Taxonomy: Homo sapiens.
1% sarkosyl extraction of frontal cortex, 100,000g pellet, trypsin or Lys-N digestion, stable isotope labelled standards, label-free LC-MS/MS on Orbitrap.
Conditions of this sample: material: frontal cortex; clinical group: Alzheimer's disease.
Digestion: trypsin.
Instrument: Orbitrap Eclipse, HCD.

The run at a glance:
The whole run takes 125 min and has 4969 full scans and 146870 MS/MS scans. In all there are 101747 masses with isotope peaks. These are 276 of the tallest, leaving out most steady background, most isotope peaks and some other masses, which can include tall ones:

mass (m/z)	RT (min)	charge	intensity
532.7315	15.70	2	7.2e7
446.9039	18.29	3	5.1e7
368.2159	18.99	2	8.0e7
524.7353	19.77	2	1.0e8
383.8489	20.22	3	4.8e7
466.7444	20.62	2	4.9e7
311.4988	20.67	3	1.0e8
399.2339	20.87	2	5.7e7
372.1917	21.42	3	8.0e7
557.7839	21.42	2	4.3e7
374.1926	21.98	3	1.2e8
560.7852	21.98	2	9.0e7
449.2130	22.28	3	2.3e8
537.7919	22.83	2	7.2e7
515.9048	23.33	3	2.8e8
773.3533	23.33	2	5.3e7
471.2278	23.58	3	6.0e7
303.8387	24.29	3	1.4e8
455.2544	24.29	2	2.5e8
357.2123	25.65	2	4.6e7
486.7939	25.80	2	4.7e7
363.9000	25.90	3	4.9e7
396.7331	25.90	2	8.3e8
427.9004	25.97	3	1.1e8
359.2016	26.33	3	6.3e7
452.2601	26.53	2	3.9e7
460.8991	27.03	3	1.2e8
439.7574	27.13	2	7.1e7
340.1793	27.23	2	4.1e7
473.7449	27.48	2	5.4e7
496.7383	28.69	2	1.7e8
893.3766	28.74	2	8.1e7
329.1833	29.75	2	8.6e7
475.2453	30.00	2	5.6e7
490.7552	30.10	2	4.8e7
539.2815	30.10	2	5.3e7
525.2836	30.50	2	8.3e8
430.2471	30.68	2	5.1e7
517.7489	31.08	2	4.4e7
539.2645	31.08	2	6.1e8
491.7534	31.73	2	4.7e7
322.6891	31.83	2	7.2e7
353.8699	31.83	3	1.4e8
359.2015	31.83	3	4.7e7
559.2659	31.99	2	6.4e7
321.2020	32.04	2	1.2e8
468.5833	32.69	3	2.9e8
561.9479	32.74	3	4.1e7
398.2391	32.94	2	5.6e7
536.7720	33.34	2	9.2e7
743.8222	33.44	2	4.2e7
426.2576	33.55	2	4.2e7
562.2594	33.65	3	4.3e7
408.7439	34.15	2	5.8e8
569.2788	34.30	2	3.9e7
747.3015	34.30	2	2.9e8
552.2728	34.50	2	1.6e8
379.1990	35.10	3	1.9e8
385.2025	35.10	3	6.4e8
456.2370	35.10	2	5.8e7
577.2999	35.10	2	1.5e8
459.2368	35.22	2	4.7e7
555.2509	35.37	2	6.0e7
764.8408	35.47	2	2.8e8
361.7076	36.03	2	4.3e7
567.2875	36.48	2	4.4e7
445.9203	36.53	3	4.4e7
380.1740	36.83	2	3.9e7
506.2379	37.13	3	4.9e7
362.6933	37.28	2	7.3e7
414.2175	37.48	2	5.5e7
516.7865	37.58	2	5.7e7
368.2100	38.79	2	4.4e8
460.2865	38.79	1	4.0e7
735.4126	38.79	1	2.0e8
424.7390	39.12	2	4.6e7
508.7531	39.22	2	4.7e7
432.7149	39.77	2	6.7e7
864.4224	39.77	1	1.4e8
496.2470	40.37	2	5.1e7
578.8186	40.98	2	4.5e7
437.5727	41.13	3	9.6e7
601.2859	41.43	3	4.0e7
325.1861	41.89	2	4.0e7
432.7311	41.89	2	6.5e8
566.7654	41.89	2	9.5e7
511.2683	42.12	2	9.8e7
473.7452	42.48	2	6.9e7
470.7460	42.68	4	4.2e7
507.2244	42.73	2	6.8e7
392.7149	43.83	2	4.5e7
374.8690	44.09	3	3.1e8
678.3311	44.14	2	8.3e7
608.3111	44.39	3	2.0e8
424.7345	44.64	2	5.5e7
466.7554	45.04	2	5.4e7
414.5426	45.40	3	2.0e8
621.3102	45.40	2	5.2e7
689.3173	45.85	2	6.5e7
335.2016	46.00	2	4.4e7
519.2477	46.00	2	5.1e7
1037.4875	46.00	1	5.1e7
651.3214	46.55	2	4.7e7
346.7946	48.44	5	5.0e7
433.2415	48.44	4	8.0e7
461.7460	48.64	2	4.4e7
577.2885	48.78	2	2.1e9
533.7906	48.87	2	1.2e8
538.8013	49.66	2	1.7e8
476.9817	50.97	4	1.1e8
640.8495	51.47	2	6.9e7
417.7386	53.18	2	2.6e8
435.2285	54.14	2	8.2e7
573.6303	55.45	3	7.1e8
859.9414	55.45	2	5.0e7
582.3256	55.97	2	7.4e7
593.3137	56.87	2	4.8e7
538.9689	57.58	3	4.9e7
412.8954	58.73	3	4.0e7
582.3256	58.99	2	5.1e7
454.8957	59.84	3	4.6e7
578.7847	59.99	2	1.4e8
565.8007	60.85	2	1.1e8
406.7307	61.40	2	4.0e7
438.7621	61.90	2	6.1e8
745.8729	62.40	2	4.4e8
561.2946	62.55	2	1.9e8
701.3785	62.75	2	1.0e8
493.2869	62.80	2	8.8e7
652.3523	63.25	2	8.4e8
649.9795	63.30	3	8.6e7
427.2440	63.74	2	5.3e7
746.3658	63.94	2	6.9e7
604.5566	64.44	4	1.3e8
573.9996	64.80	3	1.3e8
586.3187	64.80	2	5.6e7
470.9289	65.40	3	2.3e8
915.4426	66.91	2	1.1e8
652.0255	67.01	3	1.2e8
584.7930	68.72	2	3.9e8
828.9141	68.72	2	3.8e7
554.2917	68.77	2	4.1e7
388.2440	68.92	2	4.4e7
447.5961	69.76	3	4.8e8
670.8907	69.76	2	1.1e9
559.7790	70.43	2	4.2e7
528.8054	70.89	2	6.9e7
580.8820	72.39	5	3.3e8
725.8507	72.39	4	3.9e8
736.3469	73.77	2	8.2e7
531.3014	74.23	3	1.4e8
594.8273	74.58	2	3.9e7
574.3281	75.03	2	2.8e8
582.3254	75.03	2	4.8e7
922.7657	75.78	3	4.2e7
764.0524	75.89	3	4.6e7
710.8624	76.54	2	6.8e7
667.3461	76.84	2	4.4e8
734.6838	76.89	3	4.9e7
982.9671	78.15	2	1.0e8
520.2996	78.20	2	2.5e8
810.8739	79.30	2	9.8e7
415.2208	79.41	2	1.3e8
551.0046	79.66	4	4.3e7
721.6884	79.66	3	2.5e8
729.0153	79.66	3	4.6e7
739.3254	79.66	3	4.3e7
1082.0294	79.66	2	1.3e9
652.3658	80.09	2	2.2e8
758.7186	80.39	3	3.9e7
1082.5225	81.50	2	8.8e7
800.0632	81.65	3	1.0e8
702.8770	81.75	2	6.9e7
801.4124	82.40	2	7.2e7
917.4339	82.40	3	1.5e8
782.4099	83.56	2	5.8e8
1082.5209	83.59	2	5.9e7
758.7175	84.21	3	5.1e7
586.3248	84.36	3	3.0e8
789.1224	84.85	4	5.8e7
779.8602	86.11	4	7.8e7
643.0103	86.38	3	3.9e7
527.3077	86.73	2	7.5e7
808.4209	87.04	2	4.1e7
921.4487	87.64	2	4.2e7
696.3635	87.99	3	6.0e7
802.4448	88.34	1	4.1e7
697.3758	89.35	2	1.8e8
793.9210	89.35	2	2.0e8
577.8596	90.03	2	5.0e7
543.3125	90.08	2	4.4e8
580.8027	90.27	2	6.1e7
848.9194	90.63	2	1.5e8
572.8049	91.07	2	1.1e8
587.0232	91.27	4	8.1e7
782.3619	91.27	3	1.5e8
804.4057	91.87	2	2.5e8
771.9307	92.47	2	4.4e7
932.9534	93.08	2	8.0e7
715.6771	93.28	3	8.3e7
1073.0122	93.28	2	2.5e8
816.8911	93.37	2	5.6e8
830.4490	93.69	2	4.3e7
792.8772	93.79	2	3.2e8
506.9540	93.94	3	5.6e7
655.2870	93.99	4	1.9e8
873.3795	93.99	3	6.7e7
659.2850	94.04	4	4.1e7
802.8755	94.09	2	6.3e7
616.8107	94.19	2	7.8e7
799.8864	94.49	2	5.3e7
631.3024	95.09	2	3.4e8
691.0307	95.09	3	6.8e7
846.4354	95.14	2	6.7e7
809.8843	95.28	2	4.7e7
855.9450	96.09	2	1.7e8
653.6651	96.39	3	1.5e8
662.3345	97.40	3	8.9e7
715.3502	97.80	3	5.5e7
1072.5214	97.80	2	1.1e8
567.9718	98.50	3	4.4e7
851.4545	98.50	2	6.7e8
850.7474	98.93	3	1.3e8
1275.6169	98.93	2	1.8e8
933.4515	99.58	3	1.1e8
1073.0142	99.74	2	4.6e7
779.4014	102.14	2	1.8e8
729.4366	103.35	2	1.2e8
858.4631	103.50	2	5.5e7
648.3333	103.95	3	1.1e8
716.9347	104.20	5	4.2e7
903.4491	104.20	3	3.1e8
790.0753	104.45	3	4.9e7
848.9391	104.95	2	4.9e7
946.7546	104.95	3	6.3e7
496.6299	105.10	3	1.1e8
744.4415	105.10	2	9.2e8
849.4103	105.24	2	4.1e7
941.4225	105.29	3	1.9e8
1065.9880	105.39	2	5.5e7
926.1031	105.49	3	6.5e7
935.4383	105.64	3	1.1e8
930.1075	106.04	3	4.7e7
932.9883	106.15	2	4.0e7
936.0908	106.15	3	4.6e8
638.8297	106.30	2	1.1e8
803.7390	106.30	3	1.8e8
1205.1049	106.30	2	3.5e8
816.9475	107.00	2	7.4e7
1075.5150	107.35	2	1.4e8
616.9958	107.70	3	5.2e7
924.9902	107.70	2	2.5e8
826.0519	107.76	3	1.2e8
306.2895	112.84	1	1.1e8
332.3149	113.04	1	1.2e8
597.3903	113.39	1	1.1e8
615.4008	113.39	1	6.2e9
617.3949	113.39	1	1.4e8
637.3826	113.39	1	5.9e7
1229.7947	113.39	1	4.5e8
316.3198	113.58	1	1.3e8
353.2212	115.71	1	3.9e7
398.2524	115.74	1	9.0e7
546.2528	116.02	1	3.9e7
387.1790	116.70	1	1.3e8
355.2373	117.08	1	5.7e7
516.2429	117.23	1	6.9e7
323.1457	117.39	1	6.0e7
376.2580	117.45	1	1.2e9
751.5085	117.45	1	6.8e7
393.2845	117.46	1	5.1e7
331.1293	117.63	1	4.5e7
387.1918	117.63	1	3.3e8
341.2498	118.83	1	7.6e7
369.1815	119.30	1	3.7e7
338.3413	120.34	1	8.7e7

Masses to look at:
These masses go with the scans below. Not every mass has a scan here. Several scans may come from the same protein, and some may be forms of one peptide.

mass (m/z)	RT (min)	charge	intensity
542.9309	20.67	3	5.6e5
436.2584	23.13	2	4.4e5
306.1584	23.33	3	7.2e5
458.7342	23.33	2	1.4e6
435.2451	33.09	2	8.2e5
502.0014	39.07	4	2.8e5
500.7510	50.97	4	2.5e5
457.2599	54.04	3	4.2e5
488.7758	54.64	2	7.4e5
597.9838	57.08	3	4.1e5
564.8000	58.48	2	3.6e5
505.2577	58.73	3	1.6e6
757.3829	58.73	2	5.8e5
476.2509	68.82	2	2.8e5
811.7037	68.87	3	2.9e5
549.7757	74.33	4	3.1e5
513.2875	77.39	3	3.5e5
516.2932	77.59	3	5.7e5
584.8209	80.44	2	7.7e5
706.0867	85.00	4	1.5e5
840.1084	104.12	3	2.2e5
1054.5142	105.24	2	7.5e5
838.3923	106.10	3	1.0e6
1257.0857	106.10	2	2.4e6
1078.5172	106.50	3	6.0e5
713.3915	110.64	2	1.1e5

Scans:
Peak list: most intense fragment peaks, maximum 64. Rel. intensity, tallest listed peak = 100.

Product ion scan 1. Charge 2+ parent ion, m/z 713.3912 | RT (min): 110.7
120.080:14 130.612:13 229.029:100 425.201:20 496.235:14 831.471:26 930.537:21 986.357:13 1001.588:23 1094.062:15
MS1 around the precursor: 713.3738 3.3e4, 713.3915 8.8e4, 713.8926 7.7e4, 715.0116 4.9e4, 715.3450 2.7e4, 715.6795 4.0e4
Possible peptides:
* (pyro)-QVDVAVEMIAVLR, probability 0.90
Source protein: Protein ZNF365 (ZNF365, Q70YC5)
What each peak is:
120.080 14 ?
130.612 13 ?
229.029 100 ?
425.201 20 b4
496.235 14 b5
831.471 26 y7
930.537 21 y8
986.357 13 ?
1001.588 23 y9
1094.062 15 ?

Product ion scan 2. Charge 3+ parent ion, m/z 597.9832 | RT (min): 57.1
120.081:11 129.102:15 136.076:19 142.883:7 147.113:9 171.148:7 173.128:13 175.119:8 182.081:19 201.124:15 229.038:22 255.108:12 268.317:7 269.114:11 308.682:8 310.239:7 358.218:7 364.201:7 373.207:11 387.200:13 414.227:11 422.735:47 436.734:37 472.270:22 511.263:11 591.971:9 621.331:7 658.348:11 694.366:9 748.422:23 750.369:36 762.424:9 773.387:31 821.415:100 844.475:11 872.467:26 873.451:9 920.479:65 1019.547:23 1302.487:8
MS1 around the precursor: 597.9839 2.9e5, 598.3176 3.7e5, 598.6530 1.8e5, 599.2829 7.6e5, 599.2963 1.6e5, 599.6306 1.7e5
Possible peptides:
* DRKPFEVVAERPVSY, probability 0.99
Source protein: Protein ZNF365 (ZNF365, Q70YC5)
What each peak is:
120.081 11 immonium F
129.102 15 ?
136.076 19 immonium Y
142.883 7 ?
147.113 9 ?
171.148 7 ?
173.128 13 ?
175.119 8 ?
182.081 19 y1
201.124 15 ?
229.038 22 ?
255.108 12 b2-NH3
268.317 7 ?
269.114 11 y2
308.682 8 ?
310.239 7 ?
358.218 7 ?
364.201 7 ?
373.207 11 ?
387.200 13 b6^2
414.227 11 ?
422.735 47 ?
436.734 37 b7^2
472.270 22 ?
511.263 11 ?
591.971 9 prec-H2O^3
621.331 7 y5
658.348 11 ?
694.366 9 ?
748.422 23 ?
750.369 36 y6
762.424 9 b13^2
773.387 31 b6
821.415 100 y7
844.475 11 ?
872.467 26 b7
873.451 9 ?
920.479 65 y8
1019.547 23 y9
1302.487 8 ?

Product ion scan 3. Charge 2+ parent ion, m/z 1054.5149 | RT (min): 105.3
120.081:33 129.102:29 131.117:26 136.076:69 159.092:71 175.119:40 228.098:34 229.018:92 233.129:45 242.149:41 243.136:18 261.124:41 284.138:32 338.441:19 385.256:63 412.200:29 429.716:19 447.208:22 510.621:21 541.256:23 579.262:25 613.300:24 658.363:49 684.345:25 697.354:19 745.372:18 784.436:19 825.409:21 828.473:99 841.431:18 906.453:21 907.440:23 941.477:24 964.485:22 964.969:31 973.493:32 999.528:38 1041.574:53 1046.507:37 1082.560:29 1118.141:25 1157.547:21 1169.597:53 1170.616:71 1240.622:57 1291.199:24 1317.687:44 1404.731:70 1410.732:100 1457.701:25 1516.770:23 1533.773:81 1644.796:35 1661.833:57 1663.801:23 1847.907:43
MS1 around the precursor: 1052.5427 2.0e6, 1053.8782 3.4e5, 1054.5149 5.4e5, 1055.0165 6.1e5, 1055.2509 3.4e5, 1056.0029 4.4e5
Possible peptides:
* YPWQESFENVAVC(cam)LPLR, probability 0.99
Source protein: Protein ZNF365 (ZNF365, Q70YC5)
What each peak is:
120.081 33 immonium F
129.102 29 ?
131.117 26 ?
136.076 69 immonium Y
159.092 71 immonium W
175.119 40 y1
228.098 34 ?
229.018 92 ?
233.129 45 a2
242.149 41 ?
243.136 18 ?
261.124 41 b2
284.138 32 int. PW
338.441 19 ?
385.256 63 y3
412.200 29 int. PWQ
429.716 19 ?
447.208 22 b3
510.621 21 ?
541.256 23 ?
579.262 25 ?
613.300 24 ?
658.363 49 y5
684.345 25 ?
697.354 19 ?
745.372 18 ?
784.436 19 ?
825.409 21 ?
828.473 99 y7
841.431 18 ?
906.453 21 ?
907.440 23 ?
941.477 24 ?
964.485 22 y16-NH3^2
964.969 31 ?
973.493 32 ?
999.528 38 ?
1041.574 53 y9
1046.507 37 ?
1082.560 29 ?
1118.141 25 ?
1157.547 21 ?
1169.597 53 ?
1170.616 71 y10
1240.622 57 ?
1291.199 24 ?
1317.687 44 y11
1404.731 70 y12
1410.732 100 ?
1457.701 25 ?
1516.770 23 y13-NH3
1533.773 81 y13
1644.796 35 y14-NH3
1661.833 57 y14
1663.801 23 ?
1847.907 43 y15

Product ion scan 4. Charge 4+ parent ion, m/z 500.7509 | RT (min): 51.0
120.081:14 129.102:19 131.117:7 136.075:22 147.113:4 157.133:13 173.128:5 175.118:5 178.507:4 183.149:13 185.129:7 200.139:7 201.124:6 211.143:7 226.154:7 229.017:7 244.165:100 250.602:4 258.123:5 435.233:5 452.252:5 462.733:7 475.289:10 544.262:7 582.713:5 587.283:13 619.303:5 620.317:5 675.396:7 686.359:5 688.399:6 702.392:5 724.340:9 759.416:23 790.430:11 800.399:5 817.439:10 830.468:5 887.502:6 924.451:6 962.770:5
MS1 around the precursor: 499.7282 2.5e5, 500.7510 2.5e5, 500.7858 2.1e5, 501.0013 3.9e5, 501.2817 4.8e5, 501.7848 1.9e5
Possible peptides:
* (pyro)-QKPSYVNLYSISHEHSK, probability 0.90
Source protein: Protein ZNF365 (ZNF365, Q70YC5)
What each peak is:
120.081 14 ?
129.102 19 y1-H2O
131.117 7 ?
136.075 22 immonium Y
147.113 4 y1
157.133 13 ?
173.128 5 ?
175.118 5 ?
178.507 4 ?
183.149 13 ?
185.129 7 ?
200.139 7 ?
201.124 6 ?
211.143 7 ?
226.154 7 ?
229.017 7 ?
244.165 100 ?
250.602 4 ?
258.123 5 ?
435.233 5 ?
452.252 5 ?
462.733 7 y8^2
475.289 10 ?
544.262 7 y9^2
582.713 5 ?
587.283 13 b5
619.303 5 y5-H2O
620.317 5 ?
675.396 7 ?
686.359 5 b6
688.399 6 ?
702.392 5 ?
724.340 9 y6
759.416 23 ?
790.430 11 ?
800.399 5 b7
817.439 10 ?
830.468 5 ?
887.502 6 ?
924.451 6 y8
962.770 5 ?

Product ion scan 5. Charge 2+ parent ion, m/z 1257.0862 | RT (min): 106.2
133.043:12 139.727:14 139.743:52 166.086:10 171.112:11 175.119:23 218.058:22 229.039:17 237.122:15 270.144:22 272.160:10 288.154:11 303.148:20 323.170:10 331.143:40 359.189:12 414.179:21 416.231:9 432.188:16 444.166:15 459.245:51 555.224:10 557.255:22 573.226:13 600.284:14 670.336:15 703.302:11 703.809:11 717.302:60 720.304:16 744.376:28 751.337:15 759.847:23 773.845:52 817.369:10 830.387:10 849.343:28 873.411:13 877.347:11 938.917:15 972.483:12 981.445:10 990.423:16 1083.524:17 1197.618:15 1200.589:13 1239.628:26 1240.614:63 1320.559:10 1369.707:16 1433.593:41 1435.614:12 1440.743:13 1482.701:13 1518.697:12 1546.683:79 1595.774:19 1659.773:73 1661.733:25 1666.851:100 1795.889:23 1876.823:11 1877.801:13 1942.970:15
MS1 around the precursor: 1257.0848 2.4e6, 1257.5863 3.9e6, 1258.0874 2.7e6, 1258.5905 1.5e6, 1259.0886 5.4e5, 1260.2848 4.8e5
Possible peptides:
* ADQELLM(ox)YSHDNIIC(cam)GITSVAF, probability 0.90
Source protein: Guanine nucleotide-binding protein G(I)/G(S)/G(T) subunit beta-2 (GNB2, P62879)
What each peak is:
133.043 12 immonium C(cam)
139.727 14 ?
139.743 52 ?
166.086 10 y1
171.112 11 ?
175.119 23 ?
218.058 22 ?
229.039 17 ?
237.122 15 y2
270.144 22 int. TSV-H2O
272.160 10 int. GIT
288.154 11 int. TSV
303.148 20 ?
323.170 10 ?
331.143 40 int. IC(cam)G
359.189 12 int. GITS
414.179 21 ?
416.231 9 ?
432.188 16 int. C(cam)GIT
444.166 15 b4
459.245 51 ?
555.224 10 ?
557.255 22 b5
573.226 13 ?
600.284 14 ?
670.336 15 b6
703.302 11 ?
703.809 11 ?
717.302 60 b12^2
720.304 16 ?
744.376 28 ?
751.337 15 ?
759.847 23 ?
773.845 52 b13^2
817.369 10 b7
830.387 10 b14^2
849.343 28 ?
873.411 13 ?
877.347 11 ?
938.917 15 b16^2
972.483 12 ?
981.445 10 ?
990.423 16 ?
1083.524 17 ?
1197.618 15 ?
1200.589 13 ?
1239.628 26 ?
1240.614 63 ?
1320.559 10 ?
1369.707 16 ?
1433.593 41 b12
1435.614 12 ?
1440.743 13 ?
1482.701 13 ?
1518.697 12 a13
1546.683 79 b13
1595.774 19 b14-CH4SO
1659.773 73 b14
1661.733 25 ?
1666.851 100 ?
1795.889 23 ?
1876.823 11 b16
1877.801 13 ?
1942.970 15 ?

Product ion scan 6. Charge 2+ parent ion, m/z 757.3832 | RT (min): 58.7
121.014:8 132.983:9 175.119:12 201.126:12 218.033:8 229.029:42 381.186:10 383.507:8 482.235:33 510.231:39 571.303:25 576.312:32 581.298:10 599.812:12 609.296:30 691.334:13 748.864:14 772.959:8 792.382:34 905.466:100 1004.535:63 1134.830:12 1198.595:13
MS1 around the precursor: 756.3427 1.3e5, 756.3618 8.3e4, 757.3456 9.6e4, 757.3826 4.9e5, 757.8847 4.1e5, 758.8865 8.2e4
Possible peptides:
* DLSGHVLTDISSNR, probability 0.99
Source protein: Protein ZNF365 (ZNF365, Q70YC5)
What each peak is:
121.014 8 ?
132.983 9 ?
175.119 12 y1
201.126 12 a2
218.033 8 ?
229.029 42 ?
381.186 10 int. SGHV
383.507 8 ?
482.235 33 a5
510.231 39 b5
571.303 25 y10^2
576.312 32 y5
581.298 10 ?
599.812 12 y11^2
609.296 30 b6
691.334 13 y6
748.864 14 prec-NH3^2
772.959 8 ?
792.382 34 y7
905.466 100 y8
1004.535 63 y9
1134.830 12 ?
1198.595 13 ?

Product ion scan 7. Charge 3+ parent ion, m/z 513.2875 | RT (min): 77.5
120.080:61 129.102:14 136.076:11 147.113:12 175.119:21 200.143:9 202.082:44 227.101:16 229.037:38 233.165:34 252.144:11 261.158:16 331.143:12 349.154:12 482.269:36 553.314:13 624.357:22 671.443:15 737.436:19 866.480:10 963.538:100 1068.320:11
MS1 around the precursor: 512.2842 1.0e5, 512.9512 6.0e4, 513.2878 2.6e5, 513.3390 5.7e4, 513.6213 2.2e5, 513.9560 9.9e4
Possible peptides:
* LFSNIPEIAQLHR, probability 0.99
Source protein: Pleckstrin homology domain-containing family G member 5 (PLEKHG5, O94827)
What each peak is:
120.080 61 immonium F
129.102 14 ?
136.076 11 ?
147.113 12 ?
175.119 21 y1
200.143 9 ?
202.082 44 int. SN
227.101 16 int. PE
229.037 38 ?
233.165 34 a2
252.144 11 ?
261.158 16 b2
331.143 12 ?
349.154 12 ?
482.269 36 y8^2
553.314 13 y4
624.357 22 y5
671.443 15 ?
737.436 19 y6
866.480 10 y7
963.538 100 y8
1068.320 11 ?

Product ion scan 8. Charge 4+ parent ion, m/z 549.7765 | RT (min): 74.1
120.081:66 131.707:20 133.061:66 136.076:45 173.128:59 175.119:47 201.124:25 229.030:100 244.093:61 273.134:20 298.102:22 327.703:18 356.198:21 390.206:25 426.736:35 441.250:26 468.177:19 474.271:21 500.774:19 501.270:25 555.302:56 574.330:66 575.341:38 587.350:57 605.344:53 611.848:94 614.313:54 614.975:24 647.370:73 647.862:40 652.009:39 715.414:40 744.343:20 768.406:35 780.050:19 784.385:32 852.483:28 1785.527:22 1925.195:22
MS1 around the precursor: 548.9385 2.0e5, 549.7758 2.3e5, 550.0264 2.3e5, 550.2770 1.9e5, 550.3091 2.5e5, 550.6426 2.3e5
Possible peptides:
* DQIDSQHYPIFHQLEAVR, probability 0.90
Source protein: Phenylalanine--tRNA ligase, mitochondrial (FARS2, O95363)
What each peak is:
120.081 66 immonium F
131.707 20 ?
133.061 66 ?
136.076 45 immonium Y
173.128 59 ?
175.119 47 y1
201.124 25 ?
229.030 100 ?
244.093 61 b2
273.134 20 ?
298.102 22 ?
327.703 18 ?
356.198 21 ?
390.206 25 ?
426.736 35 y7^2
441.250 26 ?
468.177 19 ?
474.271 21 y4
500.774 19 ?
501.270 25 ?
555.302 56 ?
574.330 66 ?
575.341 38 ?
587.350 57 y5
605.344 53 y10^2
611.848 94 ?
614.313 54 ?
614.975 24 ?
647.370 73 ?
647.862 40 ?
652.009 39 ?
715.414 40 y6
744.343 20 ?
768.406 35 ?
780.050 19 ?
784.385 32 ?
852.483 28 y7
1785.527 22 ?
1925.195 22 ?

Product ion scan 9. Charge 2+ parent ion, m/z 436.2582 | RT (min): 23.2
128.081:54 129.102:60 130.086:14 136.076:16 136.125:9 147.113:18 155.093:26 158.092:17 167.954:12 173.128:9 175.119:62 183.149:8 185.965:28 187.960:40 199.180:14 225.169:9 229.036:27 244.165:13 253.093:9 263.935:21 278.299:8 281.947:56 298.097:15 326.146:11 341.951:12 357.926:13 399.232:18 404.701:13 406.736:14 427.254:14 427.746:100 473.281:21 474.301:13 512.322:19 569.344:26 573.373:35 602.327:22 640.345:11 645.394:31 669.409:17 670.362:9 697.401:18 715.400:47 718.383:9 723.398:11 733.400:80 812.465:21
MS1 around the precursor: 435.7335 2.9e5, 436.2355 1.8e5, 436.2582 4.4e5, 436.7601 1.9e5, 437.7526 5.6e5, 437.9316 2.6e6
Possible peptides:
* RLELGQR, probability 0.99
Source protein: E3 ubiquitin-protein ligase LRSAM1 (LRSAM1, Q6UWE0)
What each peak is:
128.081 54 ?
129.102 60 ?
130.086 14 ?
136.076 16 ?
136.125 9 ?
147.113 18 ?
155.093 26 ?
158.092 17 y1-NH3
167.954 12 ?
173.128 9 ?
175.119 62 y1
183.149 8 ?
185.965 28 ?
187.960 40 ?
199.180 14 ?
225.169 9 ?
229.036 27 ?
244.165 13 ?
253.093 9 ?
263.935 21 ?
278.299 8 ?
281.947 56 ?
298.097 15 ?
326.146 11 ?
341.951 12 ?
357.926 13 ?
399.232 18 b3
404.701 13 ?
406.736 14 ?
427.254 14 prec-H2O^2
427.746 100 prec-NH3^2
473.281 21 y4
474.301 13 ?
512.322 19 b4
569.344 26 b5
573.373 35 ?
602.327 22 y5
640.345 11 ?
645.394 31 ?
669.409 17 a6
670.362 9 ?
697.401 18 b6
715.400 47 y6
718.383 9 ?
723.398 11 ?
733.400 80 ?
812.465 21 ?

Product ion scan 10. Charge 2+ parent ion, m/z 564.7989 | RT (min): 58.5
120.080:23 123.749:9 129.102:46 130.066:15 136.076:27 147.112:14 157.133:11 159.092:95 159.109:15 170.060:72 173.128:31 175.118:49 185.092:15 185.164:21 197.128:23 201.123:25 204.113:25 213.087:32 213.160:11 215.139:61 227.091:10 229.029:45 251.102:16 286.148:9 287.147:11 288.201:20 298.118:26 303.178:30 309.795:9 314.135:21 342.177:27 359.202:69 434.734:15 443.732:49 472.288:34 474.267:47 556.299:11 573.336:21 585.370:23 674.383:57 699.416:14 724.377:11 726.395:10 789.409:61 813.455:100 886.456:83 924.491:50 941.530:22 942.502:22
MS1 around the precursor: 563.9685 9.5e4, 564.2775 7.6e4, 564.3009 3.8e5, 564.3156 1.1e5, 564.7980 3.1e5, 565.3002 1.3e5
Possible peptides:
* ELPDTVGELR, probability 0.99
Source protein: E3 ubiquitin-protein ligase LRSAM1 (LRSAM1, Q6UWE0)
What each peak is:
120.080 23 ?
123.749 9 ?
129.102 46 ?
130.066 15 ?
136.076 27 ?
147.112 14 ?
157.133 11 ?
159.092 95 ?
159.109 15 ?
170.060 72 ?
173.128 31 ?
175.118 49 y1
185.092 15 ?
185.164 21 ?
197.128 23 ?
201.123 25 ?
204.113 25 ?
213.087 32 ?
213.160 11 ?
215.139 61 a2
227.091 10 ?
229.029 45 ?
251.102 16 ?
286.148 9 ?
287.147 11 ?
288.201 20 y2
298.118 26 ?
303.178 30 ?
309.795 9 ?
314.135 21 int. PDT
342.177 27 ?
359.202 69 ?
434.734 15 y8-H2O^2
443.732 49 y8^2
472.288 34 ?
474.267 47 y4
556.299 11 y5-NH3
573.336 21 y5
585.370 23 ?
674.383 57 y6
699.416 14 ?
724.377 11 ?
726.395 10 ?
789.409 61 y7
813.455 100 ?
886.456 83 y8
924.491 50 ?
941.530 22 ?
942.502 22 ?

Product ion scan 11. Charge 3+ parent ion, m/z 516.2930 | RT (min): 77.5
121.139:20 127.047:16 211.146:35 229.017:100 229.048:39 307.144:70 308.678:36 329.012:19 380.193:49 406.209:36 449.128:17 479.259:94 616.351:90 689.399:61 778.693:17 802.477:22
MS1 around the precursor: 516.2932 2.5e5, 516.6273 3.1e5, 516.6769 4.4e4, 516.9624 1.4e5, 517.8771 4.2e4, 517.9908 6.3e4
Possible peptides:
* IHEVPLLEPLVC(cam)K, probability 0.99
Source protein: Dystrophia myotonica WD repeat-containing protein (DMWD, Q09019)
What each peak is:
121.139 20 ?
127.047 16 ?
211.146 35 int. PL
229.017 100 ?
229.048 39 ?
307.144 70 y2
308.678 36 y5^2
329.012 19 ?
380.193 49 b3
406.209 36 y3
449.128 17 ?
479.259 94 b4
616.351 90 y5
689.399 61 b6
778.693 17 ?
802.477 22 b7

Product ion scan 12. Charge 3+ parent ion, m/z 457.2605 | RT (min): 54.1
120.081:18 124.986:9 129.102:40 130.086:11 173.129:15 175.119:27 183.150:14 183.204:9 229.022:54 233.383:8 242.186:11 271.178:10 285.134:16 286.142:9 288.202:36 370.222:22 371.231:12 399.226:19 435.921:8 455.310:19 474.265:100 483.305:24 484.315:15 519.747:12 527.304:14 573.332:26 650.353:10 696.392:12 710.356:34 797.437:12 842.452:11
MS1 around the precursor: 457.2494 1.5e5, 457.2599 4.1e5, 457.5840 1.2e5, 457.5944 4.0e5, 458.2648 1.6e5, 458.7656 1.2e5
Against scan 10, the neutral mass is about 241.18 Da heavier. Shared peaks include scan 10's y1, y2, y4 and y5.
Possible peptides:
* LKELPDTVGELR, probability 0.98
Source protein: E3 ubiquitin-protein ligase LRSAM1 (LRSAM1, Q6UWE0)
What each peak is:
120.081 18 ?
124.986 9 ?
129.102 40 ?
130.086 11 ?
173.129 15 ?
175.119 27 y1
183.150 14 ?
183.204 9 ?
229.022 54 ?
233.383 8 ?
242.186 11 b2
271.178 10 y2-NH3
285.134 16 ?
286.142 9 int. VGE
288.202 36 y2
370.222 22 ?
371.231 12 b3
399.226 19 b7^2
435.921 8 ?
455.310 19 ?
474.265 100 y4
483.305 24 ?
484.315 15 b4
519.747 12 ?
527.304 14 ?
573.332 26 y5
650.353 10 ?
696.392 12 b6
710.356 34 ?
797.437 12 b7
842.452 11 ?

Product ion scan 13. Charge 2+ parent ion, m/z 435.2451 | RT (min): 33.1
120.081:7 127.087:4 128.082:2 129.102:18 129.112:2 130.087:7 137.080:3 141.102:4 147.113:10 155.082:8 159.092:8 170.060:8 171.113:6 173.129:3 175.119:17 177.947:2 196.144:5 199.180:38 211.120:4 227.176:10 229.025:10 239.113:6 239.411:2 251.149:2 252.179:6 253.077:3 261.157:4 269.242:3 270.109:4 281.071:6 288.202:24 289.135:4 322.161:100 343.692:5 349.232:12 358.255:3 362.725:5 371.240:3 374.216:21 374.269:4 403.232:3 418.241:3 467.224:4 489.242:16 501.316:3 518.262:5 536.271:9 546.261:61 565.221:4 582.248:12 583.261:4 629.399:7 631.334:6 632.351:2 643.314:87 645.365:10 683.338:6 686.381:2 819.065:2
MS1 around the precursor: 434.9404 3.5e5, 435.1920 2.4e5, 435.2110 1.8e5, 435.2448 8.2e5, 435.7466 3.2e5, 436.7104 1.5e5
Possible peptides:
* LLPGDGAAR, probability 0.99
Source protein: Dystrophia myotonica WD repeat-containing protein (DMWD, Q09019)
What each peak is:
120.081 7 ?
127.087 4 int. PG-CO
128.082 2 ?
129.102 18 ?
129.112 2 ?
130.087 7 ?
137.080 3 ?
141.102 4 ?
147.113 10 ?
155.082 8 int. PG
159.092 8 ?
170.060 8 ?
171.113 6 ?
173.129 3 ?
175.119 17 y1
177.947 2 ?
196.144 5 ?
199.180 38 a2
211.120 4 ?
227.176 10 b2
229.025 10 ?
239.113 6 ?
239.411 2 ?
251.149 2 ?
252.179 6 ?
253.077 3 ?
261.157 4 ?
269.242 3 ?
270.109 4 int. PGD
281.071 6 ?
288.202 24 ?
289.135 4 ?
322.161 100 y7^2
343.692 5 ?
349.232 12 ?
358.255 3 ?
362.725 5 ?
371.240 3 ?
374.216 21 y4
374.269 4 ?
403.232 3 ?
418.241 3 ?
467.224 4 ?
489.242 16 y5
501.316 3 ?
518.262 5 ?
536.271 9 ?
546.261 61 y6
565.221 4 ?
582.248 12 ?
583.261 4 ?
629.399 7 ?
631.334 6 ?
632.351 2 ?
643.314 87 y7
645.365 10 ?
683.338 6 ?
686.381 2 ?
819.065 2 ?

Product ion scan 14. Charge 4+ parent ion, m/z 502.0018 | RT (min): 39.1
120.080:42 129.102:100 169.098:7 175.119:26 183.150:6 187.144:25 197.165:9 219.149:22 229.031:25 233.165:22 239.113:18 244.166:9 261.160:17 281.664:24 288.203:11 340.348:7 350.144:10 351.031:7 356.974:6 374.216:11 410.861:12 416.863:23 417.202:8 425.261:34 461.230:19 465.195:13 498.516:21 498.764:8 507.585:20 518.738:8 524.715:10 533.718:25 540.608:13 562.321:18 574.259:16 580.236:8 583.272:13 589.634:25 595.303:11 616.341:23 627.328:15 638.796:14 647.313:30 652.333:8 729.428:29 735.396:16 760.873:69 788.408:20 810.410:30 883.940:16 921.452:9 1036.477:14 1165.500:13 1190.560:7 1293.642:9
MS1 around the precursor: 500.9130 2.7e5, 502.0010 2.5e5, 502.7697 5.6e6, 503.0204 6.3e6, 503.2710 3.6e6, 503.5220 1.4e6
Possible peptides:
* HTPEDHPDHPLLLEAQR, probability 0.99
Source protein: Rho guanine nucleotide exchange factor 17 (ARHGEF17, Q96PE2)
What each peak is:
120.080 42 ?
129.102 100 ?
169.098 7 ?
175.119 26 y1
183.150 6 ?
187.144 25 ?
197.165 9 ?
219.149 22 ?
229.031 25 ?
233.165 22 ?
239.113 18 b2
244.166 9 ?
261.160 17 ?
281.664 24 ?
288.203 11 ?
340.348 7 ?
350.144 10 b6-H2O^2
351.031 7 ?
356.974 6 ?
374.216 11 y3
410.861 12 ?
416.863 23 ?
417.202 8 ?
425.261 34 ?
461.230 19 ?
465.195 13 b8^2
498.516 21 ?
498.764 8 ?
507.585 20 ?
518.738 8 ?
524.715 10 b9-H2O^2
533.718 25 b9^2
540.608 13 ?
562.321 18 ?
574.259 16 ?
580.236 8 b5
583.272 13 ?
589.634 25 y15^3
595.303 11 ?
616.341 23 y5
627.328 15 ?
638.796 14 b11^2
647.313 30 ?
652.333 8 ?
729.428 29 y6
735.396 16 ?
760.873 69 ?
788.408 20 ?
810.410 30 ?
883.940 16 y15^2
921.452 9 ?
1036.477 14 ?
1165.500 13 ?
1190.560 7 ?
1293.642 9 ?

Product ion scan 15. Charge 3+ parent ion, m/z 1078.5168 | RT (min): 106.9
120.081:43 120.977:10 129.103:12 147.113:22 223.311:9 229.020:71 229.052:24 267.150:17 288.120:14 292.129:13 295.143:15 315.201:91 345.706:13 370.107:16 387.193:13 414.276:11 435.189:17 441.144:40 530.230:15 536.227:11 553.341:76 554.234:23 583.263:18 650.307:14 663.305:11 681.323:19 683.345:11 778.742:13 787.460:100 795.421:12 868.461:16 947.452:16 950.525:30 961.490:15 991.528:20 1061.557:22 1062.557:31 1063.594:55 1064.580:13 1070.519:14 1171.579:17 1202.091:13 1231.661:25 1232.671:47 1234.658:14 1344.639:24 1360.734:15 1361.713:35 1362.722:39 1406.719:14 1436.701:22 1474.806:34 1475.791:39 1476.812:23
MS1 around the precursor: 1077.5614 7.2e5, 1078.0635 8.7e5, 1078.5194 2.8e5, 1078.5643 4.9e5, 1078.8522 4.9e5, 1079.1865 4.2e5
Possible peptides:
* FGSAGQDTQFC(cam)LWDLTEDVLYPHPPLAR, probability 0.90
Source protein: Dystrophia myotonica WD repeat-containing protein (DMWD, Q09019)
What each peak is:
120.081 43 immonium F
120.977 10 ?
129.103 12 ?
147.113 22 ?
223.311 9 ?
229.020 71 ?
229.052 24 ?
267.150 17 ?
288.120 14 ?
292.129 13 b3
295.143 15 ?
315.201 91 ?
345.706 13 y6^2
370.107 16 ?
387.193 13 ?
414.276 11 ?
435.189 17 ?
441.144 40 ?
530.230 15 b6-H2O
536.227 11 ?
553.341 76 y5
554.234 23 ?
583.263 18 ?
650.307 14 ?
663.305 11 ?
681.323 19 ?
683.345 11 ?
778.742 13 ?
787.460 100 y7
795.421 12 ?
868.461 16 y15^2
947.452 16 ?
950.525 30 y8
961.490 15 y16^2
991.528 20 ?
1061.557 22 ?
1062.557 31 ?
1063.594 55 y9
1064.580 13 ?
1070.519 14 ?
1171.579 17 y19^2
1202.091 13 ?
1231.661 25 ?
1232.671 47 ?
1234.658 14 ?
1344.639 24 ?
1360.734 15 ?
1361.713 35 ?
1362.722 39 ?
1406.719 14 y12
1436.701 22 ?
1474.806 34 ?
1475.791 39 ?
1476.812 23 ?
Another precursor seems to contribute: FFSEAVIEGLASDGGLFVPAK, 2+, precursor 1077.56. Ions: 147.11: y1, 295.14: b2, 315.20: y3, 681.32: b6, 1061.56: y11, 1231.66: y13

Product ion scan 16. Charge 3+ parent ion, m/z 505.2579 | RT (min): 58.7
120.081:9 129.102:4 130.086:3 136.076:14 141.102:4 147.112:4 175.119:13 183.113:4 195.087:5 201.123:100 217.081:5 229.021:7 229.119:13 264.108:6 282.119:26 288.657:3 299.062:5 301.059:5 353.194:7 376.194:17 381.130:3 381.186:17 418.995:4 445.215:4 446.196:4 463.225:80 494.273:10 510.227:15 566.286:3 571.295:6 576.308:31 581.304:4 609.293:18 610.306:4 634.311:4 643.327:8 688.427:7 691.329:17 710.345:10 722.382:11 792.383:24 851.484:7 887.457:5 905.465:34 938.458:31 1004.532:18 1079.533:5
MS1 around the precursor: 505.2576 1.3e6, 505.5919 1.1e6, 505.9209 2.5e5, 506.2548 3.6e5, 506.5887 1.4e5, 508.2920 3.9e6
The same neutral mass as scan 6, at another charge and at about the same time. The peaks in common include that scan's b6, y1, y5, y6, y7, y8, y9 and y10^2.
Possible peptides:
* DLSGHVLTDISSNR, probability 0.99
Source protein: Protein ZNF365 (ZNF365, Q70YC5)
What each peak is:
120.081 9 ?
129.102 4 ?
130.086 3 ?
136.076 14 ?
141.102 4 ?
147.112 4 ?
175.119 13 y1
183.113 4 ?
195.087 5 int. GH
201.123 100 a2
217.081 5 int. TD
229.021 7 ?
229.119 13 b2
264.108 6 int. SGH-H2O
282.119 26 int. SGH
288.657 3 y5^2
299.062 5 ?
301.059 5 ?
353.194 7 ?
376.194 17 y3
381.130 3 ?
381.186 17 int. SGHV
418.995 4 ?
445.215 4 y4-H2O
446.196 4 y4-NH3
463.225 80 y4
494.273 10 ?
510.227 15 b5
566.286 3 ?
571.295 6 y10^2
576.308 31 y5
581.304 4 a6
609.293 18 b6
610.306 4 ?
634.311 4 ?
643.327 8 y12^2
688.427 7 ?
691.329 17 y6
710.345 10 ?
722.382 11 b7
792.383 24 y7
851.484 7 ?
887.457 5 y8-H2O
905.465 34 y8
938.458 31 b9
1004.532 18 y9
1079.533 5 ?

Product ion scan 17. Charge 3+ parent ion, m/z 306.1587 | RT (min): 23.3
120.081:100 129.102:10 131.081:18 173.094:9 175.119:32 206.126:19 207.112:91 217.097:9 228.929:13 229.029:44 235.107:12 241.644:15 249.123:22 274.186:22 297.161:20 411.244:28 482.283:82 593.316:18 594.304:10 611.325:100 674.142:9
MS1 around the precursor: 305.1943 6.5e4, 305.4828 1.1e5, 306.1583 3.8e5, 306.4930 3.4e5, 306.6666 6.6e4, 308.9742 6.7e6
Possible peptides:
* ASFEAHVR, probability 0.99
Source protein: Protein ZNF365 (ZNF365, Q70YC5)
What each peak is:
120.081 100 immonium F
129.102 10 ?
131.081 18 a2
173.094 9 ?
175.119 32 y1
206.126 19 y3^2
207.112 91 int. SF-CO
217.097 9 int. SF-H2O
228.929 13 ?
229.029 44 ?
235.107 12 int. SF
241.644 15 y4^2
249.123 22 ?
274.186 22 y2
297.161 20 y5-H2O^2
411.244 28 y3
482.283 82 y4
593.316 18 y5-H2O
594.304 10 y5-NH3
611.325 100 y5
674.142 9 ?

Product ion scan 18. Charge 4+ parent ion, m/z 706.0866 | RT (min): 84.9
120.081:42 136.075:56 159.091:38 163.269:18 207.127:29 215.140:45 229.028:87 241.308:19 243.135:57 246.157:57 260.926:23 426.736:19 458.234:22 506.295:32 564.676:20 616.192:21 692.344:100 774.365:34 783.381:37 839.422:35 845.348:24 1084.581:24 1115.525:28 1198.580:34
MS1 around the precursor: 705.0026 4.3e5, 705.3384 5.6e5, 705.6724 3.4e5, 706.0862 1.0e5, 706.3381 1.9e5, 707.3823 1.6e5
Possible peptides:
* LELC(cam)ATRPEGTDSYIFEFPHPDAR, probability 0.90
Source protein: Rho guanine nucleotide exchange factor 17 (ARHGEF17, Q96PE2)
What each peak is:
120.081 42 immonium F
136.075 56 immonium Y
159.091 38 ?
163.269 18 ?
207.127 29 ?
215.140 45 a2
229.028 87 ?
241.308 19 ?
243.135 57 b2
246.157 57 y2
260.926 23 ?
426.736 19 ?
458.234 22 y4
506.295 32 ?
564.676 20 ?
616.192 21 ?
692.344 100 y6
774.365 34 ?
783.381 37 ?
839.422 35 y7
845.348 24 ?
1084.581 24 ?
1115.525 28 y9
1198.580 34 ?

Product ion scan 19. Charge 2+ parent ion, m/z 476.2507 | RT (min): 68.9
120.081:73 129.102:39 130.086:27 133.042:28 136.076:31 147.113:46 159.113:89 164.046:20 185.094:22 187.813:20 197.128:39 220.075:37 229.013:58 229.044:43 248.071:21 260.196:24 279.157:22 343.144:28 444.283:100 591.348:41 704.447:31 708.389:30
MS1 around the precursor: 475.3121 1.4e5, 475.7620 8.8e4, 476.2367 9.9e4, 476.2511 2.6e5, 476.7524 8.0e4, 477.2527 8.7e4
Possible peptides:
* C(cam)SLFPSLK, probability 0.99
Source protein: Protein ZNF365 (ZNF365, Q70YC5)
What each peak is:
120.081 73 immonium F
129.102 39 y1-H2O
130.086 27 y1-NH3
133.042 28 a1
136.076 31 ?
147.113 46 y1
159.113 89 ?
164.046 20 ?
185.094 22 int. PS
187.813 20 ?
197.128 39 ?
220.075 37 a2
229.013 58 ?
229.044 43 ?
248.071 21 b2
260.196 24 y2
279.157 22 ?
343.144 28 b3-H2O
444.283 100 y4
591.348 41 y5
704.447 31 ?
708.389 30 ?

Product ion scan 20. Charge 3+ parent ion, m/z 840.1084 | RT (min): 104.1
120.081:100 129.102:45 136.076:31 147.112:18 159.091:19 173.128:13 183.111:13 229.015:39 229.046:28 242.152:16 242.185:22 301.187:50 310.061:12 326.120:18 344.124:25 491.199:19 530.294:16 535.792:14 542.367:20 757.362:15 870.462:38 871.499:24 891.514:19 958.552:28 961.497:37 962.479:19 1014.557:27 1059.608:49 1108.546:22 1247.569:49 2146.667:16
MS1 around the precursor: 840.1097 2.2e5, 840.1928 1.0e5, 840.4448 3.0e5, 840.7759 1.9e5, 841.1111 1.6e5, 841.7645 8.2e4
Possible peptides:
* C(pyrocam)SLFPSLKDTDLVTSSELLKPGK, probability 0.40
Source protein: Protein ZNF365 (ZNF365, Q70YC5), if the peptide is right
What each peak is:
120.081 100 immonium F
129.102 45 y1-H2O
136.076 31 ?
147.112 18 y1
159.091 19 ?
173.128 13 ?
183.111 13 ?
229.015 39 ?
229.046 28 ?
242.152 16 ?
242.185 22 int. LK
301.187 50 y3
310.061 12 ?
326.120 18 b3-H2O
344.124 25 b3
491.199 19 b4
530.294 16 ?
535.792 14 ?
542.367 20 y5
757.362 15 ?
870.462 38 ?
871.499 24 ?
891.514 19 ?
958.552 28 y9
961.497 37 ?
962.479 19 ?
1014.557 27 y19^2
1059.608 49 y10
1108.546 22 ?
1247.569 49 b11
2146.667 16 ?

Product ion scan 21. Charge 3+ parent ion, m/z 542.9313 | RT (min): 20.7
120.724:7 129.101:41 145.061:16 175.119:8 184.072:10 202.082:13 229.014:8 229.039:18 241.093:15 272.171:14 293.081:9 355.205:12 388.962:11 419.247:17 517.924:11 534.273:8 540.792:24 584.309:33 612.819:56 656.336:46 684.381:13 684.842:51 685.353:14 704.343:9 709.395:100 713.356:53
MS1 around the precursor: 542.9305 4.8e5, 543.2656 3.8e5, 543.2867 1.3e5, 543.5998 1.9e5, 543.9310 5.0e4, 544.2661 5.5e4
Possible peptides:
* GGSGGSGSGGEKPSGPVPR, probability 0.99
Source protein: Dystrophia myotonica WD repeat-containing protein (DMWD, Q09019)
What each peak is:
120.724 7 ?
129.101 41 ?
145.061 16 int. GS
175.119 8 y1
184.072 10 b3-H2O
202.082 13 b3
229.014 8 ?
229.039 18 ?
241.093 15 b4-H2O
272.171 14 y2
293.081 9 ?
355.205 12 y7^2
388.962 11 ?
419.247 17 y8^2
517.924 11 ?
534.273 8 ?
540.792 24 y11^2
584.309 33 y12^2
612.819 56 y13^2
656.336 46 y14^2
684.381 13 ?
684.842 51 y15^2
685.353 14 ?
704.343 9 y16-H2O^2
709.395 100 y7
713.356 53 y16^2

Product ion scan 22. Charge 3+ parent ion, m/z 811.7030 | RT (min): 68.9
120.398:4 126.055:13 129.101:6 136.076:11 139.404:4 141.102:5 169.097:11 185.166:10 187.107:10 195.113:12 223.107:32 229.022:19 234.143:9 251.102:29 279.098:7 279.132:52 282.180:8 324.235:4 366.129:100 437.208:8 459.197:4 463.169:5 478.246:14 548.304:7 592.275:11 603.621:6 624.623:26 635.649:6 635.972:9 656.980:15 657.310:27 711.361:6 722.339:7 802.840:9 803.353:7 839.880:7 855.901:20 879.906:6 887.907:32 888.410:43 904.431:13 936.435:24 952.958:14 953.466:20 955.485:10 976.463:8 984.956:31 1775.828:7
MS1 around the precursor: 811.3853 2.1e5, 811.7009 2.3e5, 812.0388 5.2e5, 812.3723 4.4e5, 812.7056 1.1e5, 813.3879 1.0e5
Possible peptides:
* SYDVPPPPM(ox)EPDHPFYSNISK, probability 0.90
Source protein: Phosphoglycerate mutase 1 (PGAM1, P18669) (or a close relative)
What each peak is:
120.398 4 ?
126.055 13 ?
129.101 6 y1-H2O
136.076 11 immonium Y
139.404 4 ?
141.102 5 ?
169.097 11 ?
185.166 10 ?
187.107 10 ?
195.113 12 int. PP
223.107 32 a2
229.022 19 ?
234.143 9 y2
251.102 29 b2
279.098 7 int. YD
279.132 52 ?
282.180 8 ?
324.235 4 ?
366.129 100 b3
437.208 8 ?
459.197 4 ?
463.169 5 ?
478.246 14 y8^2
548.304 7 y5
592.275 11 ?
603.621 6 ?
624.623 26 ?
635.649 6 ?
635.972 9 ?
656.980 15 ?
657.310 27 ?
711.361 6 y6
722.339 7 ?
802.840 9 ?
803.353 7 ?
839.880 7 ?
855.901 20 y15-CH4SO^2
879.906 6 ?
887.907 32 y15^2
888.410 43 y15^2 iso1
904.431 13 y16-CH4SO^2
936.435 24 y16^2
952.958 14 y17-CH4SO^2
953.466 20 y17-CH4SO^2 iso1
955.485 10 y8
976.463 8 ?
984.956 31 y17^2
1775.828 7 ?

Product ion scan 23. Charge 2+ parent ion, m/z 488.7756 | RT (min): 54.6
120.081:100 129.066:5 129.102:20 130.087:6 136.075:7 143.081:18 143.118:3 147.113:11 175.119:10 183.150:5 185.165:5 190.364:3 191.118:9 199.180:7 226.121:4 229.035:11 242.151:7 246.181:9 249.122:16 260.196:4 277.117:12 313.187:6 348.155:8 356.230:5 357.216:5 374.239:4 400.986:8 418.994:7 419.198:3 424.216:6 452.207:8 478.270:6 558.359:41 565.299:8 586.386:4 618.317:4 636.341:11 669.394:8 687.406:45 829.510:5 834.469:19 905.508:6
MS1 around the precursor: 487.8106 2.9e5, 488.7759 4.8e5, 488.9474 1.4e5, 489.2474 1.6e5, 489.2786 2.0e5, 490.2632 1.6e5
Possible peptides:
* AAFEALQVK, probability 0.99
Source protein: E3 ubiquitin-protein ligase LRSAM1 (LRSAM1, Q6UWE0)
What each peak is:
120.081 100 immonium F
129.066 5 ?
129.102 20 y1-H2O
130.087 6 y1-NH3
136.075 7 ?
143.081 18 b2
143.118 3 ?
147.113 11 y1
175.119 10 ?
183.150 5 ?
185.165 5 ?
190.364 3 ?
191.118 9 ?
199.180 7 ?
226.121 4 ?
229.035 11 ?
242.151 7 int. LQ
246.181 9 y2
249.122 16 int. FE-CO
260.196 4 ?
277.117 12 int. FE
313.187 6 int. ALQ
348.155 8 int. AFE
356.230 5 y3-H2O
357.216 5 y3-NH3
374.239 4 y3
400.986 8 ?
418.994 7 ?
419.198 3 b4
424.216 6 ?
452.207 8 ?
478.270 6 ?
558.359 41 y5
565.299 8 ?
586.386 4 ?
618.317 4 ?
636.341 11 ?
669.394 8 y6-H2O
687.406 45 y6
829.510 5 ?
834.469 19 y7
905.508 6 y8

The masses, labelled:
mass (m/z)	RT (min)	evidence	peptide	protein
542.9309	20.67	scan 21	GGSGGSGSGGEKPSGPVPR	DMWD
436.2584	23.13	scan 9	RLELGQR	LRSAM1
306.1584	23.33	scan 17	ASFEAHVR	ZNF365
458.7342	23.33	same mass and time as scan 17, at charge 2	ASFEAHVR	ZNF365
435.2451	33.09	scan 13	LLPGDGAAR	DMWD
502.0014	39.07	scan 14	HTPEDHPDHPLLLEAQR	ARHGEF17
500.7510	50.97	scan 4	(pyro)-QKPSYVNLYSISHEHSK	ZNF365
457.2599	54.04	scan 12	LKELPDTVGELR	LRSAM1
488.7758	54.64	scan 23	AAFEALQVK	LRSAM1
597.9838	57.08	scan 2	DRKPFEVVAERPVSY	ZNF365
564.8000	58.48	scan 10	ELPDTVGELR	LRSAM1
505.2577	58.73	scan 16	DLSGHVLTDISSNR	ZNF365
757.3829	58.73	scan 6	DLSGHVLTDISSNR	ZNF365
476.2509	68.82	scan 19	C(cam)SLFPSLK	ZNF365
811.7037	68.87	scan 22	SYDVPPPPM(ox)EPDHPFYSNISK	PGAM1 (or a close relative)
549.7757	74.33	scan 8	DQIDSQHYPIFHQLEAVR	FARS2
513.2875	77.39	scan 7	LFSNIPEIAQLHR	PLEKHG5
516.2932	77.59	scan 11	IHEVPLLEPLVC(cam)K	DMWD
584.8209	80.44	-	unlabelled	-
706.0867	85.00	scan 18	LELC(cam)ATRPEGTDSYIFEFPHPDAR	ARHGEF17
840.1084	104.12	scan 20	C(pyrocam)SLFPSLKDTDLVTSSELLKPGK (only a guess)	ZNF365, if the peptide is right
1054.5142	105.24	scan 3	YPWQESFENVAVC(cam)LPLR	ZNF365
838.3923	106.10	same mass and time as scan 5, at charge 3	ADQELLM(ox)YSHDNIIC(cam)GITSVAF	GNB2
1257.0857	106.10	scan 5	ADQELLM(ox)YSHDNIIC(cam)GITSVAF	GNB2
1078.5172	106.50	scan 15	FGSAGQDTQFC(cam)LWDLTEDVLYPHPPLAR	DMWD
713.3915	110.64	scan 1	(pyro)-QVDVAVEMIAVLR	ZNF365

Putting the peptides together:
- Scans 1, 2, 3, 4, 6, 16, 17 and 19: 7 peptides of Protein ZNF365 (ZNF365, Q70YC5). These scans cover residues 11-27, 62-69, 94-125, 155-162, 221-233 and 303-316 of its 407 residues. Scan 20 may belong here too.
- Scans 9, 10, 12 and 23: 4 peptides of E3 ubiquitin-protein ligase LRSAM1 (LRSAM1, Q6UWE0). These scans cover residues 139-150, 273-279 and 455-463 of its 723 residues.
- Scans 11, 13, 15 and 21: 4 peptides of Dystrophia myotonica WD repeat-containing protein (DMWD, Q09019). These scans cover residues 35-43, 431-458, 552-570 and 587-599 of its 674 residues.
- Scans 14 and 18: 2 peptides of Rho guanine nucleotide exchange factor 17 (ARHGEF17, Q96PE2). These scans cover residues 1226-1242 and 1436-1459 of its 2063 residues.